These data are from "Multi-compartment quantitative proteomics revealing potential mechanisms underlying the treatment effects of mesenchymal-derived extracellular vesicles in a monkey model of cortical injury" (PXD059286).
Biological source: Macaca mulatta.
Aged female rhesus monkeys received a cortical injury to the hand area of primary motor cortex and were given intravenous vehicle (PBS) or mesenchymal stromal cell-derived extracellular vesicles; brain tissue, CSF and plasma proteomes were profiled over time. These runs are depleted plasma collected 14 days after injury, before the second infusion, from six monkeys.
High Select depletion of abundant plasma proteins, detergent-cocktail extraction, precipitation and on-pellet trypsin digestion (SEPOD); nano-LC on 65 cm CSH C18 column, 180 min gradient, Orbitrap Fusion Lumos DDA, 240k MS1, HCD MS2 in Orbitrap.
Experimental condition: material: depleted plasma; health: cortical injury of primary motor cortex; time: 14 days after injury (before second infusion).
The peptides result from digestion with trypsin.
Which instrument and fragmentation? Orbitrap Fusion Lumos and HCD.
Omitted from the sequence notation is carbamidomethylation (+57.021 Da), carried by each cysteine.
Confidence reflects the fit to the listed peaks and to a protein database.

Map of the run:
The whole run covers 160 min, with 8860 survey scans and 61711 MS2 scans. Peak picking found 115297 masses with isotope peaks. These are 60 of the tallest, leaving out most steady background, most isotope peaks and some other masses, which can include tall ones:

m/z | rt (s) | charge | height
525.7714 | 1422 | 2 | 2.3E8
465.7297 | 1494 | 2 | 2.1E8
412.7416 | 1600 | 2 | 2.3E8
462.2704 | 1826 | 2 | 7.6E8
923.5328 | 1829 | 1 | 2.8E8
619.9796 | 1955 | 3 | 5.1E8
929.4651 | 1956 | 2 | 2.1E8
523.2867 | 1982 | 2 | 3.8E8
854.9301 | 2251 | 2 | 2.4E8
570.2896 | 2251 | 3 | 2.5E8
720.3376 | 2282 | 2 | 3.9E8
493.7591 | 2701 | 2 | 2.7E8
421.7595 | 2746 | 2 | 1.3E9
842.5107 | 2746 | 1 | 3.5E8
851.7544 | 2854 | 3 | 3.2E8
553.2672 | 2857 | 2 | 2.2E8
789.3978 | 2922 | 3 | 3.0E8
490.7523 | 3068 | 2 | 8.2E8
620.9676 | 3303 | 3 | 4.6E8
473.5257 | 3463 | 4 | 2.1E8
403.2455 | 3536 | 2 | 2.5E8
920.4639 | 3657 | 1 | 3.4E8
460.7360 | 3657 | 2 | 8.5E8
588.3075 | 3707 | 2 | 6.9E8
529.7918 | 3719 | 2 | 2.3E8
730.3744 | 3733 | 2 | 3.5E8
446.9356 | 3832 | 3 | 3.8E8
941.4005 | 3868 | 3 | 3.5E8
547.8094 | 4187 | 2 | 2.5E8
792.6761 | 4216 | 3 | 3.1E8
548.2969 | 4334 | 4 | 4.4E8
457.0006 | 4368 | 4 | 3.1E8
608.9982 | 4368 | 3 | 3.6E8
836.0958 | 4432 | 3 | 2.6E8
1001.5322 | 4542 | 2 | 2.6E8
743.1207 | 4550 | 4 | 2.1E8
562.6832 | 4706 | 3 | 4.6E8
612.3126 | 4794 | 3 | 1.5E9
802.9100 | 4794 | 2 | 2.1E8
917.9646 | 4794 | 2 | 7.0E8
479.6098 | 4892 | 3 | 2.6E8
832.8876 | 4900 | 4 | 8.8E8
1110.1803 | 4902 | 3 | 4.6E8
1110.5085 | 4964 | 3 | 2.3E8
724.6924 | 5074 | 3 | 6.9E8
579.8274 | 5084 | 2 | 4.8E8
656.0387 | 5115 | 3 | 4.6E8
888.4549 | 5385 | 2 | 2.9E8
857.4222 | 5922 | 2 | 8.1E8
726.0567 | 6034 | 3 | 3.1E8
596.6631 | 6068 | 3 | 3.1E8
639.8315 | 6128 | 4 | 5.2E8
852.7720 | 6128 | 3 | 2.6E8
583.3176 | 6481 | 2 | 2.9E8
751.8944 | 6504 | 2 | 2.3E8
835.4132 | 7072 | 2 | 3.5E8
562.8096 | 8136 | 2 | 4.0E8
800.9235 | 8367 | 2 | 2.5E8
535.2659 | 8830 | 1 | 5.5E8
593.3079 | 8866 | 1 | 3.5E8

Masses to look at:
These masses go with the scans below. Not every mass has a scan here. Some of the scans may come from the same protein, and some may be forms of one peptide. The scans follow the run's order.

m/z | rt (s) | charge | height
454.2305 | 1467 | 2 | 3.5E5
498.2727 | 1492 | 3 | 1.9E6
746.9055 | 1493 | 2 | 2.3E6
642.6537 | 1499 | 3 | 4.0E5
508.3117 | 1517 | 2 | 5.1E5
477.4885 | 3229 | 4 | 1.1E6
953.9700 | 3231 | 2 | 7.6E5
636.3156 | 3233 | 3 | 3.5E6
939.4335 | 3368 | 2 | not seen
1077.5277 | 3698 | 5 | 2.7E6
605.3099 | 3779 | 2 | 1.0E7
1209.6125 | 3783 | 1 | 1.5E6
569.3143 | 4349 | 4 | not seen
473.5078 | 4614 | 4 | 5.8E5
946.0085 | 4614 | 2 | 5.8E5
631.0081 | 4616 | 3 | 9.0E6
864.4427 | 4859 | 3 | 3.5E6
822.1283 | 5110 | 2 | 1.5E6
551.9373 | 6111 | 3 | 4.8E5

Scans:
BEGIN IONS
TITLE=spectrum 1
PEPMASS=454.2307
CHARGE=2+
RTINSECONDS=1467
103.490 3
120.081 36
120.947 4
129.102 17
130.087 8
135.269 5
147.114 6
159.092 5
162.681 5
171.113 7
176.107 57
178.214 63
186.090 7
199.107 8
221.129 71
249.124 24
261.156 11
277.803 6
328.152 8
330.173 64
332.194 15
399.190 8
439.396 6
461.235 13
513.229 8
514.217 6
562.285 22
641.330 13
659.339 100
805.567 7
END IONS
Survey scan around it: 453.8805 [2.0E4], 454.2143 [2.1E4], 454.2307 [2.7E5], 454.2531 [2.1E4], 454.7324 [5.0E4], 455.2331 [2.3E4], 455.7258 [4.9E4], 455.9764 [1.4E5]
Annotation: 659.34 is y(6), 221.13 is a(2), 330.17 is y(6)++, 120.08 is immonium F, 249.12 is b(2), 562.29 is y(5), 129.10 is y(1)-H2O, 332.19 is y(3), 461.24 is y(4), 641.33 is y(6)-H2O, 261.16 is y(2), 328.15 is int PTE, 513.23 is int PTEAN, 199.11 is int TP, 399.19 is int PTEA, 130.09 is y(1)-NH3, 171.11 is int TP-CO, 147.11 is y(1)
Ranking:
- FTPTEANK | 99%
From: Complement component C9 (C9, F7GRY2)

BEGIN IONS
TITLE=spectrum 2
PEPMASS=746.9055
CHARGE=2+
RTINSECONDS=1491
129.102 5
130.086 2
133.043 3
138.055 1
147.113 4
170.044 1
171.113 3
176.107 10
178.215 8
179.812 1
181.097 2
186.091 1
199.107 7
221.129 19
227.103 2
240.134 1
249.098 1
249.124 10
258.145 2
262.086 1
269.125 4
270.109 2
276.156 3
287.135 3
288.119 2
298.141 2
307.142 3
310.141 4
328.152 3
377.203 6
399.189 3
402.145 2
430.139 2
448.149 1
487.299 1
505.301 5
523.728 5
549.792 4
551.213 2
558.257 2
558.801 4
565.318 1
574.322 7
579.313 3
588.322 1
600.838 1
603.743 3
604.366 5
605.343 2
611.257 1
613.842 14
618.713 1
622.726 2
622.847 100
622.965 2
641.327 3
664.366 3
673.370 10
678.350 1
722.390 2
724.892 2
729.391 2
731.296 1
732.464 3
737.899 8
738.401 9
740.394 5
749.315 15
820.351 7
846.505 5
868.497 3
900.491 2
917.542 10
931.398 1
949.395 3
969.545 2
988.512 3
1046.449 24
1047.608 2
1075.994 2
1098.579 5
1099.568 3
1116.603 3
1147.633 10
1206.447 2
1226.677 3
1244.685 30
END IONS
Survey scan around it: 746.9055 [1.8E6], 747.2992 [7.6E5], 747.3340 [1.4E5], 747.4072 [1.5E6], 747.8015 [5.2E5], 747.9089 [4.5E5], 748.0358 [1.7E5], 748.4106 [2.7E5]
Compared with scan 1, this peptide measures about 585.35 Da heavier. Shared peaks include scan 1's b(2) and y(1). Shifted by that mass, divided by the ion's charge: that scan's y(2) to 846.51 (y(7) here), y(3) to 917.54 (y(8) here), y(5) to 1147.63 (y(10) here), y(6) to 1244.69 (y(11) here), y(6)++ to 622.85 (y(11)++ here).
Annotation: 622.85 is y(11)++, 1244.69 is y(11), 221.13 is a(2), 613.84 is y(11)-H2O++, 1147.63 is y(10), 249.12 is b(2), 917.54 is y(8), 673.37 is y(12)++, 738.40 is precursor-H2O++ 13C, 737.90 is precursor-H2O++, 574.32 is y(10)++, 199.11 is int TP, 377.20 is y(3), 846.51 is y(7), 604.37 is y(5), 505.30 is y(4), 129.10 is y(1)-H2O, 147.11 is y(1), 310.14 is int PTE-H2O, 558.80 is b(10)++, 171.11 is int TP-CO, 1116.60 is b(10), 1226.68 is y(11)-H2O, 328.15 is int PTE, 641.33 is int PTEANK, 276.16 is y(2), 399.19 is int PTEA, 664.37 is y(12)-H2O++, 732.46 is y(6), 988.51 is b(9), 130.09 is y(1)-NH3, 258.15 is y(2)-H2O, 558.26 is b(5)-H2O, 181.10 is int TP-H2O, 565.32 is y(10)-H2O++
Ranking:
- FTPTEANKVKTEK | 99%
From: Complement component C9 (C9, F7GRY2)

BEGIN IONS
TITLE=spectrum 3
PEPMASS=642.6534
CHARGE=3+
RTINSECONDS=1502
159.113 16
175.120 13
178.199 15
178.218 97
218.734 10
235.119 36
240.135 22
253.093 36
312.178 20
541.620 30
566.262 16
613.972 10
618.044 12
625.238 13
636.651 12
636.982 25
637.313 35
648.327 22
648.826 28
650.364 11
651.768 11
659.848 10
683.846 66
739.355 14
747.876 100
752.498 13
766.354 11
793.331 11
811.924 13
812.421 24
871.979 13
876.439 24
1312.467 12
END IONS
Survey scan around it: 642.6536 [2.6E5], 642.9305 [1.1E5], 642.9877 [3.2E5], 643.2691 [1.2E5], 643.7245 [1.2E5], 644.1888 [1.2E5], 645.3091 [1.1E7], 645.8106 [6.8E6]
Annotation: 747.88 is y(14)++, 683.85 is y(13)++, 637.31 is precursor-NH3+++ 13C, 541.62 is y(15)+++, 648.83 is y(12)++ 13C, 636.98 is precursor-NH3+++, 876.44 is y(16)++, 812.42 is y(15)++ 13C, 648.33 is y(12)++, 739.36 is y(14)-NH3++, 175.12 is y(1), 811.92 is y(15)++, 636.65 is precursor-H2O+++
Ranking:
- SSEKQASSNSLRGQGSFR | 90%
From: Complement component C9 (C9, F7GRY2)

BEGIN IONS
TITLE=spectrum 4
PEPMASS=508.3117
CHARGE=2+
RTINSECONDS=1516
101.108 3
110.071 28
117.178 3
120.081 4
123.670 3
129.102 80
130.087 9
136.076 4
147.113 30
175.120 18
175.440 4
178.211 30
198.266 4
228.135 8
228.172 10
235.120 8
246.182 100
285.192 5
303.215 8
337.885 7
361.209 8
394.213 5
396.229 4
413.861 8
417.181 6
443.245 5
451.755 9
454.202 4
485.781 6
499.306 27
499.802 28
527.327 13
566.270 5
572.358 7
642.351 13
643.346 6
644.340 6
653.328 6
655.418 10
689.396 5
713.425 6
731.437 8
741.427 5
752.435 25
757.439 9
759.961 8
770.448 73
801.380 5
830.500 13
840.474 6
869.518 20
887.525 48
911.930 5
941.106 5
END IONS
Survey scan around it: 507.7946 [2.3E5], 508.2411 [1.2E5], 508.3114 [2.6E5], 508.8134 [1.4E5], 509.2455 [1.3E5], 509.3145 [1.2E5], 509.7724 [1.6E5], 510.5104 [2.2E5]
Annotation: 246.18 is y(2), 129.10 is y(1)-H2O, 770.45 is b(7), 887.53 is y(8), 147.11 is y(1), 499.80 is precursor-NH3++, 499.31 is precursor-H2O++, 752.44 is b(7)-H2O, 869.52 is b(8), 830.50 is y(7), 527.33 is b(5), 228.17 is y(2)-H2O, 655.42 is b(6), 130.09 is y(1)-NH3, 731.44 is y(6), 361.21 is y(3), 713.43 is y(6)-H2O, 285.19 is b(3), 396.23 is b(4)-H2O, 101.11 is a(1)
Ranking:
- KGVELKDVK | 99%
From: Complement component C9 (C9, F7GRY2)

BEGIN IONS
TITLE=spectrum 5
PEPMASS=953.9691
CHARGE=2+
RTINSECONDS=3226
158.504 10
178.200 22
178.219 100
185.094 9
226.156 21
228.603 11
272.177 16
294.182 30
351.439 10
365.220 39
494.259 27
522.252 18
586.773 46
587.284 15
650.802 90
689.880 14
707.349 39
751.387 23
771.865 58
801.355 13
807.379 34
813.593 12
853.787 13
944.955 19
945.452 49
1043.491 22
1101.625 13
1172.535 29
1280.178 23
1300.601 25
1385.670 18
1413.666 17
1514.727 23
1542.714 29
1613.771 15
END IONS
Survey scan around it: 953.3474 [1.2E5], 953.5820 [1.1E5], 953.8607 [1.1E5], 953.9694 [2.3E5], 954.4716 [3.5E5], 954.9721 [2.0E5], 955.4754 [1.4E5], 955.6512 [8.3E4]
Annotation: 650.80 is b(10)++, 771.87 is b(12)++, 945.45 is precursor-NH3++, 586.77 is b(9)++, 707.35 is b(11)++, 365.22 is y(3), 807.38 is b(13)++, 294.18 is y(2), 1542.71 is b(12), 1172.54 is b(9), 494.26 is y(4), 1300.60 is b(10), 1514.73 is a(12), 751.39 is b(6), 1043.49 is b(8), 944.96 is precursor-H2O++, 522.25 is b(8)++, 1413.67 is b(11), 1613.77 is b(13)
Ranking:
- NLRTEHYEEQIEAFK | 99%
From: Complement component C9 (C9, F7GRY2)

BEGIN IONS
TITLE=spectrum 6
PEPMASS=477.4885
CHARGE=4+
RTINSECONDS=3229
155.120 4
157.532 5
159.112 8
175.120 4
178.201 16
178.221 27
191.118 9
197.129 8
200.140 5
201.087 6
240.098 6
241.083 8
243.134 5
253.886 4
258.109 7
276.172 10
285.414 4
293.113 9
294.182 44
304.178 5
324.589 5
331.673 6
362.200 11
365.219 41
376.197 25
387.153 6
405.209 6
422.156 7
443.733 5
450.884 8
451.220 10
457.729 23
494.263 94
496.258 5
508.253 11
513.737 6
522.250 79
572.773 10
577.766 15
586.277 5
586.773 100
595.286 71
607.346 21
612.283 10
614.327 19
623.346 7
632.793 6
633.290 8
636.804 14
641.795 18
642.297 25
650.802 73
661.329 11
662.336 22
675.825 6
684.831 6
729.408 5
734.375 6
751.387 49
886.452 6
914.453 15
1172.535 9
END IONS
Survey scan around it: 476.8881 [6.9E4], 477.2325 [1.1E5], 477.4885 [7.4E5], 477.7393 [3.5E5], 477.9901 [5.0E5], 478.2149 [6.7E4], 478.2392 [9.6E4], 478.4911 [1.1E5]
The same neutral mass as scan 5, in a different charge state and at about the same time. Shared peaks include scan 5's b(6), b(8)++, b(9), b(9)++, b(10)++, y(2), y(3) and y(4).
Annotation: 586.77 is b(9)++, 494.26 is y(4), 522.25 is b(8)++, 650.80 is b(10)++, 751.39 is b(6), 294.18 is y(2), 365.22 is y(3), 376.20 is b(6)++, 642.30 is b(10)-H2O++ 13C, 457.73 is b(7)++, 607.35 is y(5), 614.33 is b(5), 641.80 is b(10)-H2O++, 577.77 is b(9)-H2O++, 914.45 is b(7), 276.17 is y(2)-H2O, 293.11 is int YE, 1172.54 is b(9), 422.16 is int YEE, 258.11 is int EQ, 513.74 is b(8)-NH3++, 387.15 is int EEQ, 240.10 is int EQ-H2O, 886.45 is a(7), 201.09 is int EA, 200.14 is a(2), 243.13 is int IE, 304.18 is y(5)++
Ranking:
- NLRTEHYEEQIEAFK | 99%
From: Complement component C9 (C9, F7GRY2)

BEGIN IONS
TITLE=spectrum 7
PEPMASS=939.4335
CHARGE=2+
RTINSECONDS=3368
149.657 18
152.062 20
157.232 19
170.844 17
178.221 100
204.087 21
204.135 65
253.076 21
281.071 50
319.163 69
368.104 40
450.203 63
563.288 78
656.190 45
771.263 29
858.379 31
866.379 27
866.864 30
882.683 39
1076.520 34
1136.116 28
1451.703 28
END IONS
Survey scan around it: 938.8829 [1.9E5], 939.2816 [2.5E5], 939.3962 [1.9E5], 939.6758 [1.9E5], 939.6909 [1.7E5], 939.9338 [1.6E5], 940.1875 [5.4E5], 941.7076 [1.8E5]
Annotation: 563.29 is y(5), 319.16 is y(3), 204.14 is y(2), 450.20 is y(4)
Ranking:
- KCHSCQNGGTAILMDGK with an M+1 precursor | 90%
From: Complement component C9 (C9, F7GRY2)

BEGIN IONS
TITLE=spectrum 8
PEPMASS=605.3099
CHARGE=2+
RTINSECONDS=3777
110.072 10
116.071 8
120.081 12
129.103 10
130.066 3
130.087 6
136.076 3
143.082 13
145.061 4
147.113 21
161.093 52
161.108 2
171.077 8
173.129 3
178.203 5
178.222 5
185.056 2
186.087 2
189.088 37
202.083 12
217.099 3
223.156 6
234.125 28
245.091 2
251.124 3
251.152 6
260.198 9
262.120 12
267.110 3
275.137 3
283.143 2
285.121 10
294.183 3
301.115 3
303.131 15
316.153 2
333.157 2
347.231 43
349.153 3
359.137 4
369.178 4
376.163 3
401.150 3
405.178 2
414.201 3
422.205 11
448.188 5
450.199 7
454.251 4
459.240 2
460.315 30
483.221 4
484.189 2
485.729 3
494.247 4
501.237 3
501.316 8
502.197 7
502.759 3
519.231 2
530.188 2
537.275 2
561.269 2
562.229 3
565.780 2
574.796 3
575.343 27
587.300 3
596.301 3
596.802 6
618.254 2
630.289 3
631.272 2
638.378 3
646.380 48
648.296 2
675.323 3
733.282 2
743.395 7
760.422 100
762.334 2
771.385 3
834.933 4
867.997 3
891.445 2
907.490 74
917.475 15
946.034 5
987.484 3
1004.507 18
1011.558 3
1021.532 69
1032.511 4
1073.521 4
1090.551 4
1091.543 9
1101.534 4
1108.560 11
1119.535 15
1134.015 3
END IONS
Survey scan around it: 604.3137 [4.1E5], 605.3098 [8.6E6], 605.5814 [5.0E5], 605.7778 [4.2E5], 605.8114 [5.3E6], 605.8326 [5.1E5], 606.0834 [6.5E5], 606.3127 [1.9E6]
Annotation: 760.42 is y(7), 907.49 is y(8), 1021.53 is y(9), 161.09 is a(2), 646.38 is y(6), 347.23 is y(3), 189.09 is b(2), 460.32 is y(4), 234.13 is int NF-CO, 575.34 is y(5), 147.11 is y(1), 1004.51 is y(9)-NH3, 303.13 is b(3), 262.12 is int NF, 202.08 is int SN, 120.08 is immonium F, 1108.56 is y(10), 422.21 is a(4), 285.12 is b(3)-H2O, 129.10 is y(1)-H2O, 260.20 is y(2), 1091.54 is y(10)-NH3, 171.08 is b(2)-H2O, 450.20 is b(4), 743.40 is y(7)-NH3, 130.09 is y(1)-NH3, 596.80 is precursor-NH3++, 448.19 is int FNAD, 454.25 is y(8)++, 1090.55 is y(10)-H2O, 301.12 is int NAD, 349.15 is int SNF, 596.30 is precursor-H2O++, 414.20 is int NADI, 502.76 is y(9)-NH3++, 376.16 is int NFN, 275.14 is a(3), 186.09 is int NA, 333.16 is int FNA, 316.15 is int DIS, 733.28 is b(7)-NH3, 618.25 is b(6)-NH3
Ranking:
- TSNFNADISLK | 99%
From: Complement component C9 (C9, F7GRY2)

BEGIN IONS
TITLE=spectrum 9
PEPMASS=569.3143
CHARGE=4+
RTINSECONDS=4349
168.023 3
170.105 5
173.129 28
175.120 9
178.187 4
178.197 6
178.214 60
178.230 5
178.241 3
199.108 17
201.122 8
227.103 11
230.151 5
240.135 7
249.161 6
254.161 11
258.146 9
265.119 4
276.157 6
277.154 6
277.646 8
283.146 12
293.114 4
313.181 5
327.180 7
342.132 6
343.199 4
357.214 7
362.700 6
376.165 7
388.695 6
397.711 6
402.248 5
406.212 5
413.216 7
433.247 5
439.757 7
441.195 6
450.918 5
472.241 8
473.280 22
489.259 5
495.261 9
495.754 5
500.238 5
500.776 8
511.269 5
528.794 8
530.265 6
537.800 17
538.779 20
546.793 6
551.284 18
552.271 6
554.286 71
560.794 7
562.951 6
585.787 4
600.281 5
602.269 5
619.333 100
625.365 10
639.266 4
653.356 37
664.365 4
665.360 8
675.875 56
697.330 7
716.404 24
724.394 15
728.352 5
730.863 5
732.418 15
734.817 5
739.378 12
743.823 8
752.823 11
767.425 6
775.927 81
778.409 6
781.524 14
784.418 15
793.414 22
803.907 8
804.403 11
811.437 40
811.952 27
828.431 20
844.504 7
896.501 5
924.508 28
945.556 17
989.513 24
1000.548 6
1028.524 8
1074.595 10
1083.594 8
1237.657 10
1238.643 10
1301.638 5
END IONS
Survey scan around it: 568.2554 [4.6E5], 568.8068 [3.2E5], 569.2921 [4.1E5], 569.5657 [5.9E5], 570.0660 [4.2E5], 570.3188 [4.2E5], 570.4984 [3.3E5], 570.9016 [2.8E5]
Annotation: 619.33 is y(10)++, 775.93 is y(13)++, 554.29 is b(4), 675.88 is y(11)++, 653.36 is b(5), 173.13 is int SL-CO, 924.51 is b(8), 716.40 is y(6), 793.41 is b(7)-H2O, 473.28 is y(8)++, 945.56 is y(8), 537.80 is y(9)++, 732.42 is y(12)++, 724.39 is b(6), 254.16 is b(2), 1237.66 is y(10), 1074.60 is y(9), 258.15 is int EK, 175.12 is y(1), 277.65 is b(4)++, 665.36 is b(11)++, 528.79 is y(9)-H2O++, 201.12 is int SL, 240.14 is int EK-H2O, 844.50 is y(7), 327.18 is b(5)++, 362.70 is b(6)++, 277.15 is int IY, 767.43 is y(13)-NH3++, 249.16 is int IY-CO, 230.15 is int TK, 402.25 is y(3), 450.92 is y(11)+++, 406.21 is b(7)++, 293.11 is int YE, 265.12 is int YE-CO
Ranking:
- RPWNVASLIYETKGEKNLR | 99%
From: Complement component C9 (C9, F7GRY2)

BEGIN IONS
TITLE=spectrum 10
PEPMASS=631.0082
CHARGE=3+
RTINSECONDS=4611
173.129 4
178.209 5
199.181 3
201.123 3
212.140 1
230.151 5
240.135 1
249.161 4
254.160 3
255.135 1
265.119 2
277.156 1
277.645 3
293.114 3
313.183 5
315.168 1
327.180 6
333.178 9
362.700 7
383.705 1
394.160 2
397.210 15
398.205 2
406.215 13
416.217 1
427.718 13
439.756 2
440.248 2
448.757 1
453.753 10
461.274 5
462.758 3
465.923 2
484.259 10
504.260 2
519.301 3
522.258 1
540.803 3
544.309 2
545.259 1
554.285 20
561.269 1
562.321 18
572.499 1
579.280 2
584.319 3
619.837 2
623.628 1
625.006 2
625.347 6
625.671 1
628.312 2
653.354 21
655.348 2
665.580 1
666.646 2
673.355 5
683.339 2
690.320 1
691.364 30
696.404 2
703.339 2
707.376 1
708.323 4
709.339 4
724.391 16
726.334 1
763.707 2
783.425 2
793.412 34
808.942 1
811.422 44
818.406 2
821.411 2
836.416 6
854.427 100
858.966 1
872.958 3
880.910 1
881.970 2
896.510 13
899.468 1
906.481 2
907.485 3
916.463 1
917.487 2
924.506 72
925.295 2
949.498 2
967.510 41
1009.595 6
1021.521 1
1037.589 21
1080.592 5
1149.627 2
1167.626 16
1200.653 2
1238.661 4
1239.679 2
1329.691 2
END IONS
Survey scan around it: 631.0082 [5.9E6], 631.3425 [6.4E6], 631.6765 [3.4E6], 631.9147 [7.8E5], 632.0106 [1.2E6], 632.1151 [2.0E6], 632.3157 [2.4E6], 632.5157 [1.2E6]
Compared with scan 9, this peptide measures about 383.23 Da lighter. Recurring here: scan 9's b(4), b(4)++, b(5), b(5)++, b(6), b(6)++, b(7)++ and b(8). Moved by the same mass: that scan's y(6) to 333.18 (y(3) here), y(7) to 461.27 (y(4) here), y(8) to 562.32 (y(5) here), y(9) to 691.36 (y(6) here), y(10) to 854.43 (y(7) here).
Annotation: 854.43 is y(7), 924.51 is b(8), 811.42 is b(7), 967.51 is y(8), 793.41 is b(7)-H2O, 691.36 is y(6), 1037.59 is b(9), 653.35 is b(5), 554.29 is b(4), 562.32 is y(5), 724.39 is b(6), 1167.63 is y(10), 397.21 is b(7)-H2O++, 896.51 is a(8), 427.72 is y(7)++, 406.22 is b(7)++, 453.75 is b(8)-H2O++, 484.26 is y(8)++, 333.18 is y(3), 362.70 is b(6)++, 836.42 is y(7)-H2O, 1009.60 is a(9), 327.18 is b(5)++, 461.27 is y(4), 1080.59 is y(9), 673.36 is y(6)-H2O, 230.15 is int TK, 1238.66 is y(11), 249.16 is int IY-CO, 173.13 is int SL-CO, 462.76 is b(8)++, 277.65 is b(4)++, 584.32 is y(10)++, 293.11 is int YE, 254.16 is b(2), 907.49 is b(8)-NH3, 519.30 is b(9)++, 540.80 is y(9)++, 872.96 is b(15)++, 201.12 is int SL, 1329.69 is b(11), 544.31 is y(5)-H2O, 783.43 is a(7), 1200.65 is b(10), 949.50 is y(8)-H2O, 394.16 is int YET, 265.12 is int YE-CO, 619.84 is y(11)++, 625.01 is precursor-H2O+++, 1149.63 is y(10)-H2O, 277.16 is int IY, 416.22 is int ETKG, 212.14 is int TK-H2O, 315.17 is y(3)-H2O, 522.26 is int YETK
Ranking:
- RPWNVASLIYETKGEK | 99%
From: Complement component C9 (C9, F7GRY2)

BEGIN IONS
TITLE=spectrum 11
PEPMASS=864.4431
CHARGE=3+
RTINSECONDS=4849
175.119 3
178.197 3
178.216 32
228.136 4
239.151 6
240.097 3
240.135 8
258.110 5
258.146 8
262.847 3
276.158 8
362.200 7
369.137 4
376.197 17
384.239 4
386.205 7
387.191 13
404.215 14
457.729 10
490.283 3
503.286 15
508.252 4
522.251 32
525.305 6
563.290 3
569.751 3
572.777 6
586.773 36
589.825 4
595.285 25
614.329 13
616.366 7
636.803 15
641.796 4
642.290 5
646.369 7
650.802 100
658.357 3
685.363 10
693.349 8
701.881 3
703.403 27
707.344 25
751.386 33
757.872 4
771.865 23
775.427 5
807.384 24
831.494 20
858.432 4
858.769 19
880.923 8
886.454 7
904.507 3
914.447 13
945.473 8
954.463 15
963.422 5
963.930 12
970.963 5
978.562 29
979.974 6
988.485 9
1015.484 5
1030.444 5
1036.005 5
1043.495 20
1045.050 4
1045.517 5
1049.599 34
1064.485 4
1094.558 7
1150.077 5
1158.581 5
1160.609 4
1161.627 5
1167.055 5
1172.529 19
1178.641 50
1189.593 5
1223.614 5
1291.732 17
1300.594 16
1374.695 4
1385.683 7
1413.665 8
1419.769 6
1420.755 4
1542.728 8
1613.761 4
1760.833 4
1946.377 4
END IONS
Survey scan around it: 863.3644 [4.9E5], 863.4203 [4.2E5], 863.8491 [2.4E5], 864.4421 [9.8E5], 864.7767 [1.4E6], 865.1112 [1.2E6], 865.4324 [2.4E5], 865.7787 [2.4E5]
Relative to scan 6, the neutral mass is about 684.38 Da heavier. The peaks in common include that scan's b(6), b(6)++, b(7), b(7)++, b(8)++, b(9), b(9)++ and b(10)++. Shifted by that mass, divided by the ion's charge: scan 6's y(2) to 978.56 (y(8) here), y(3) to 1049.60 (y(9) here), y(4) to 1178.64 (y(10) here), y(5) to 1291.73 (y(11) here), y(5)++ to 646.37 (y(11)++ here).
Annotation: 650.80 is b(10)++, 1178.64 is y(10), 586.77 is b(9)++, 1049.60 is y(9), 751.39 is b(6), 522.25 is b(8)++, 978.56 is y(8), 703.40 is y(6), 707.34 is b(11)++, 807.38 is b(13)++, 771.87 is b(12)++, 831.49 is y(7), 1043.50 is b(8), 1172.53 is b(9), 858.77 is precursor-NH3+++, 376.20 is b(6)++, 1291.73 is y(11), 1300.59 is b(10), 503.29 is y(4), 404.22 is y(3), 914.45 is b(7), 614.33 is b(5), 387.19 is y(3)-NH3, 457.73 is b(7)++, 988.49 is b(16)++, 1542.73 is b(12), 276.16 is y(2), 258.15 is y(2)-H2O, 880.92 is b(14)++, 1413.67 is b(11), 646.37 is y(11)++, 386.21 is y(3)-H2O, 616.37 is y(5), 1094.56 is b(18)++, 1385.68 is a(11), 886.45 is a(7), 979.97 is b(16)-NH3++, 525.31 is y(9)++, 1419.77 is y(12), 642.29 is b(10)-NH3++, 1150.08 is b(19)-NH3++, 1161.63 is y(10)-NH3, 258.11 is int EQ, 1045.52 is y(17)-NH3++, 1158.58 is b(19)++, 1036.01 is b(17)-H2O++, 228.14 is b(2), 1613.76 is b(13), 589.83 is y(10)++, 858.43 is precursor-H2O+++, 641.80 is b(10)-H2O++, 384.24 is b(3), 1760.83 is b(14), 701.88 is y(12)-NH3++, 240.10 is int EQ-H2O
Ranking:
- NLRTEHYEEQIEAFKSIVQEK | 99%
From: Complement component C9 (C9, F7GRY2)

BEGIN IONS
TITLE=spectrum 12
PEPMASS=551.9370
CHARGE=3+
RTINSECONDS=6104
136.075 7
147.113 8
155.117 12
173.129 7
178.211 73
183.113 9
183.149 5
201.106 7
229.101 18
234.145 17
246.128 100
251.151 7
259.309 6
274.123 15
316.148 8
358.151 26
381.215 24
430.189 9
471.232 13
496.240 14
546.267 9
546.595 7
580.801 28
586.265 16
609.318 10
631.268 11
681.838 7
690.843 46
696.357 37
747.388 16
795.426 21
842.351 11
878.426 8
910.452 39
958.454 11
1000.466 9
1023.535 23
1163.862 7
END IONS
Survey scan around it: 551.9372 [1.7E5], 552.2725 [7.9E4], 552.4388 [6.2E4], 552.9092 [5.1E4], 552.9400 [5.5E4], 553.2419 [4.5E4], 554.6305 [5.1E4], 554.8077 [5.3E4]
Annotation: 246.13 is a(2), 690.84 is y(12)++, 910.45 is y(8), 696.36 is y(6), 580.80 is y(10)++, 358.15 is int GYH, 381.22 is y(3), 1023.54 is y(9), 795.43 is y(7), 234.15 is y(2), 747.39 is y(13)++, 274.12 is b(2), 496.24 is y(4), 471.23 is int LGYH, 631.27 is b(5), 958.45 is b(8), 609.32 is y(5), 546.27 is precursor-NH3+++, 430.19 is b(7)++, 316.15 is int SLD, 147.11 is y(1), 251.15 is int HL, 681.84 is y(12)-H2O++, 136.08 is immonium Y
Ranking:
- CLGYHLDVSLDFSK | 99%
From: Complement component C9 (C9, F7GRY2)

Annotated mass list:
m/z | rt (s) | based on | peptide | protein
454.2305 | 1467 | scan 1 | FTPTEANK | Complement component C9 (F7GRY2)
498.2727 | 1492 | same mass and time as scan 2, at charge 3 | FTPTEANKVKTEK | Complement component C9 (F7GRY2)
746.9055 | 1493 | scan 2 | FTPTEANKVKTEK | Complement component C9 (F7GRY2)
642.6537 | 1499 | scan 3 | SSEKQASSNSLRGQGSFR | Complement component C9 (F7GRY2)
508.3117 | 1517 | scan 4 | KGVELKDVK | Complement component C9 (F7GRY2)
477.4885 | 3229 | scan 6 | NLRTEHYEEQIEAFK | Complement component C9 (F7GRY2)
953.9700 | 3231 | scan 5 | NLRTEHYEEQIEAFK | Complement component C9 (F7GRY2)
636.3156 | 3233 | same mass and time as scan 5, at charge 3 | NLRTEHYEEQIEAFK | Complement component C9 (F7GRY2)
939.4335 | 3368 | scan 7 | KCHSCQNGGTAILMDGK with an M+1 precursor | Complement component C9 (F7GRY2)
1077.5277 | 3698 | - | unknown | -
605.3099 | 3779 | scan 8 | TSNFNADISLK | Complement component C9 (F7GRY2)
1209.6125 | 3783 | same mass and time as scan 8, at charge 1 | TSNFNADISLK | Complement component C9 (F7GRY2)
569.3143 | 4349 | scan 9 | RPWNVASLIYETKGEKNLR | Complement component C9 (F7GRY2)
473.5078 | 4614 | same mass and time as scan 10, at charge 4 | RPWNVASLIYETKGEK | Complement component C9 (F7GRY2)
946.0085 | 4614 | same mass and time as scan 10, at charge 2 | RPWNVASLIYETKGEK | Complement component C9 (F7GRY2)
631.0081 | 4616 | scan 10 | RPWNVASLIYETKGEK | Complement component C9 (F7GRY2)
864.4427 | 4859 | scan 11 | NLRTEHYEEQIEAFKSIVQEK | Complement component C9 (F7GRY2)
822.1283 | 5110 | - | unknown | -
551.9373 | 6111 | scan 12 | CLGYHLDVSLDFSK | Complement component C9 (F7GRY2)

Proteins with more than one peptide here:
- Scans 1, 2, 3, 4, 5, 6, 7, 8, 9, 10, 11 and 12: 11 peptides of Complement component C9 (C9, F7GRY2). These scans cover residues 195-273, 372-380, 382-395 and 511-527 of its 561 residues.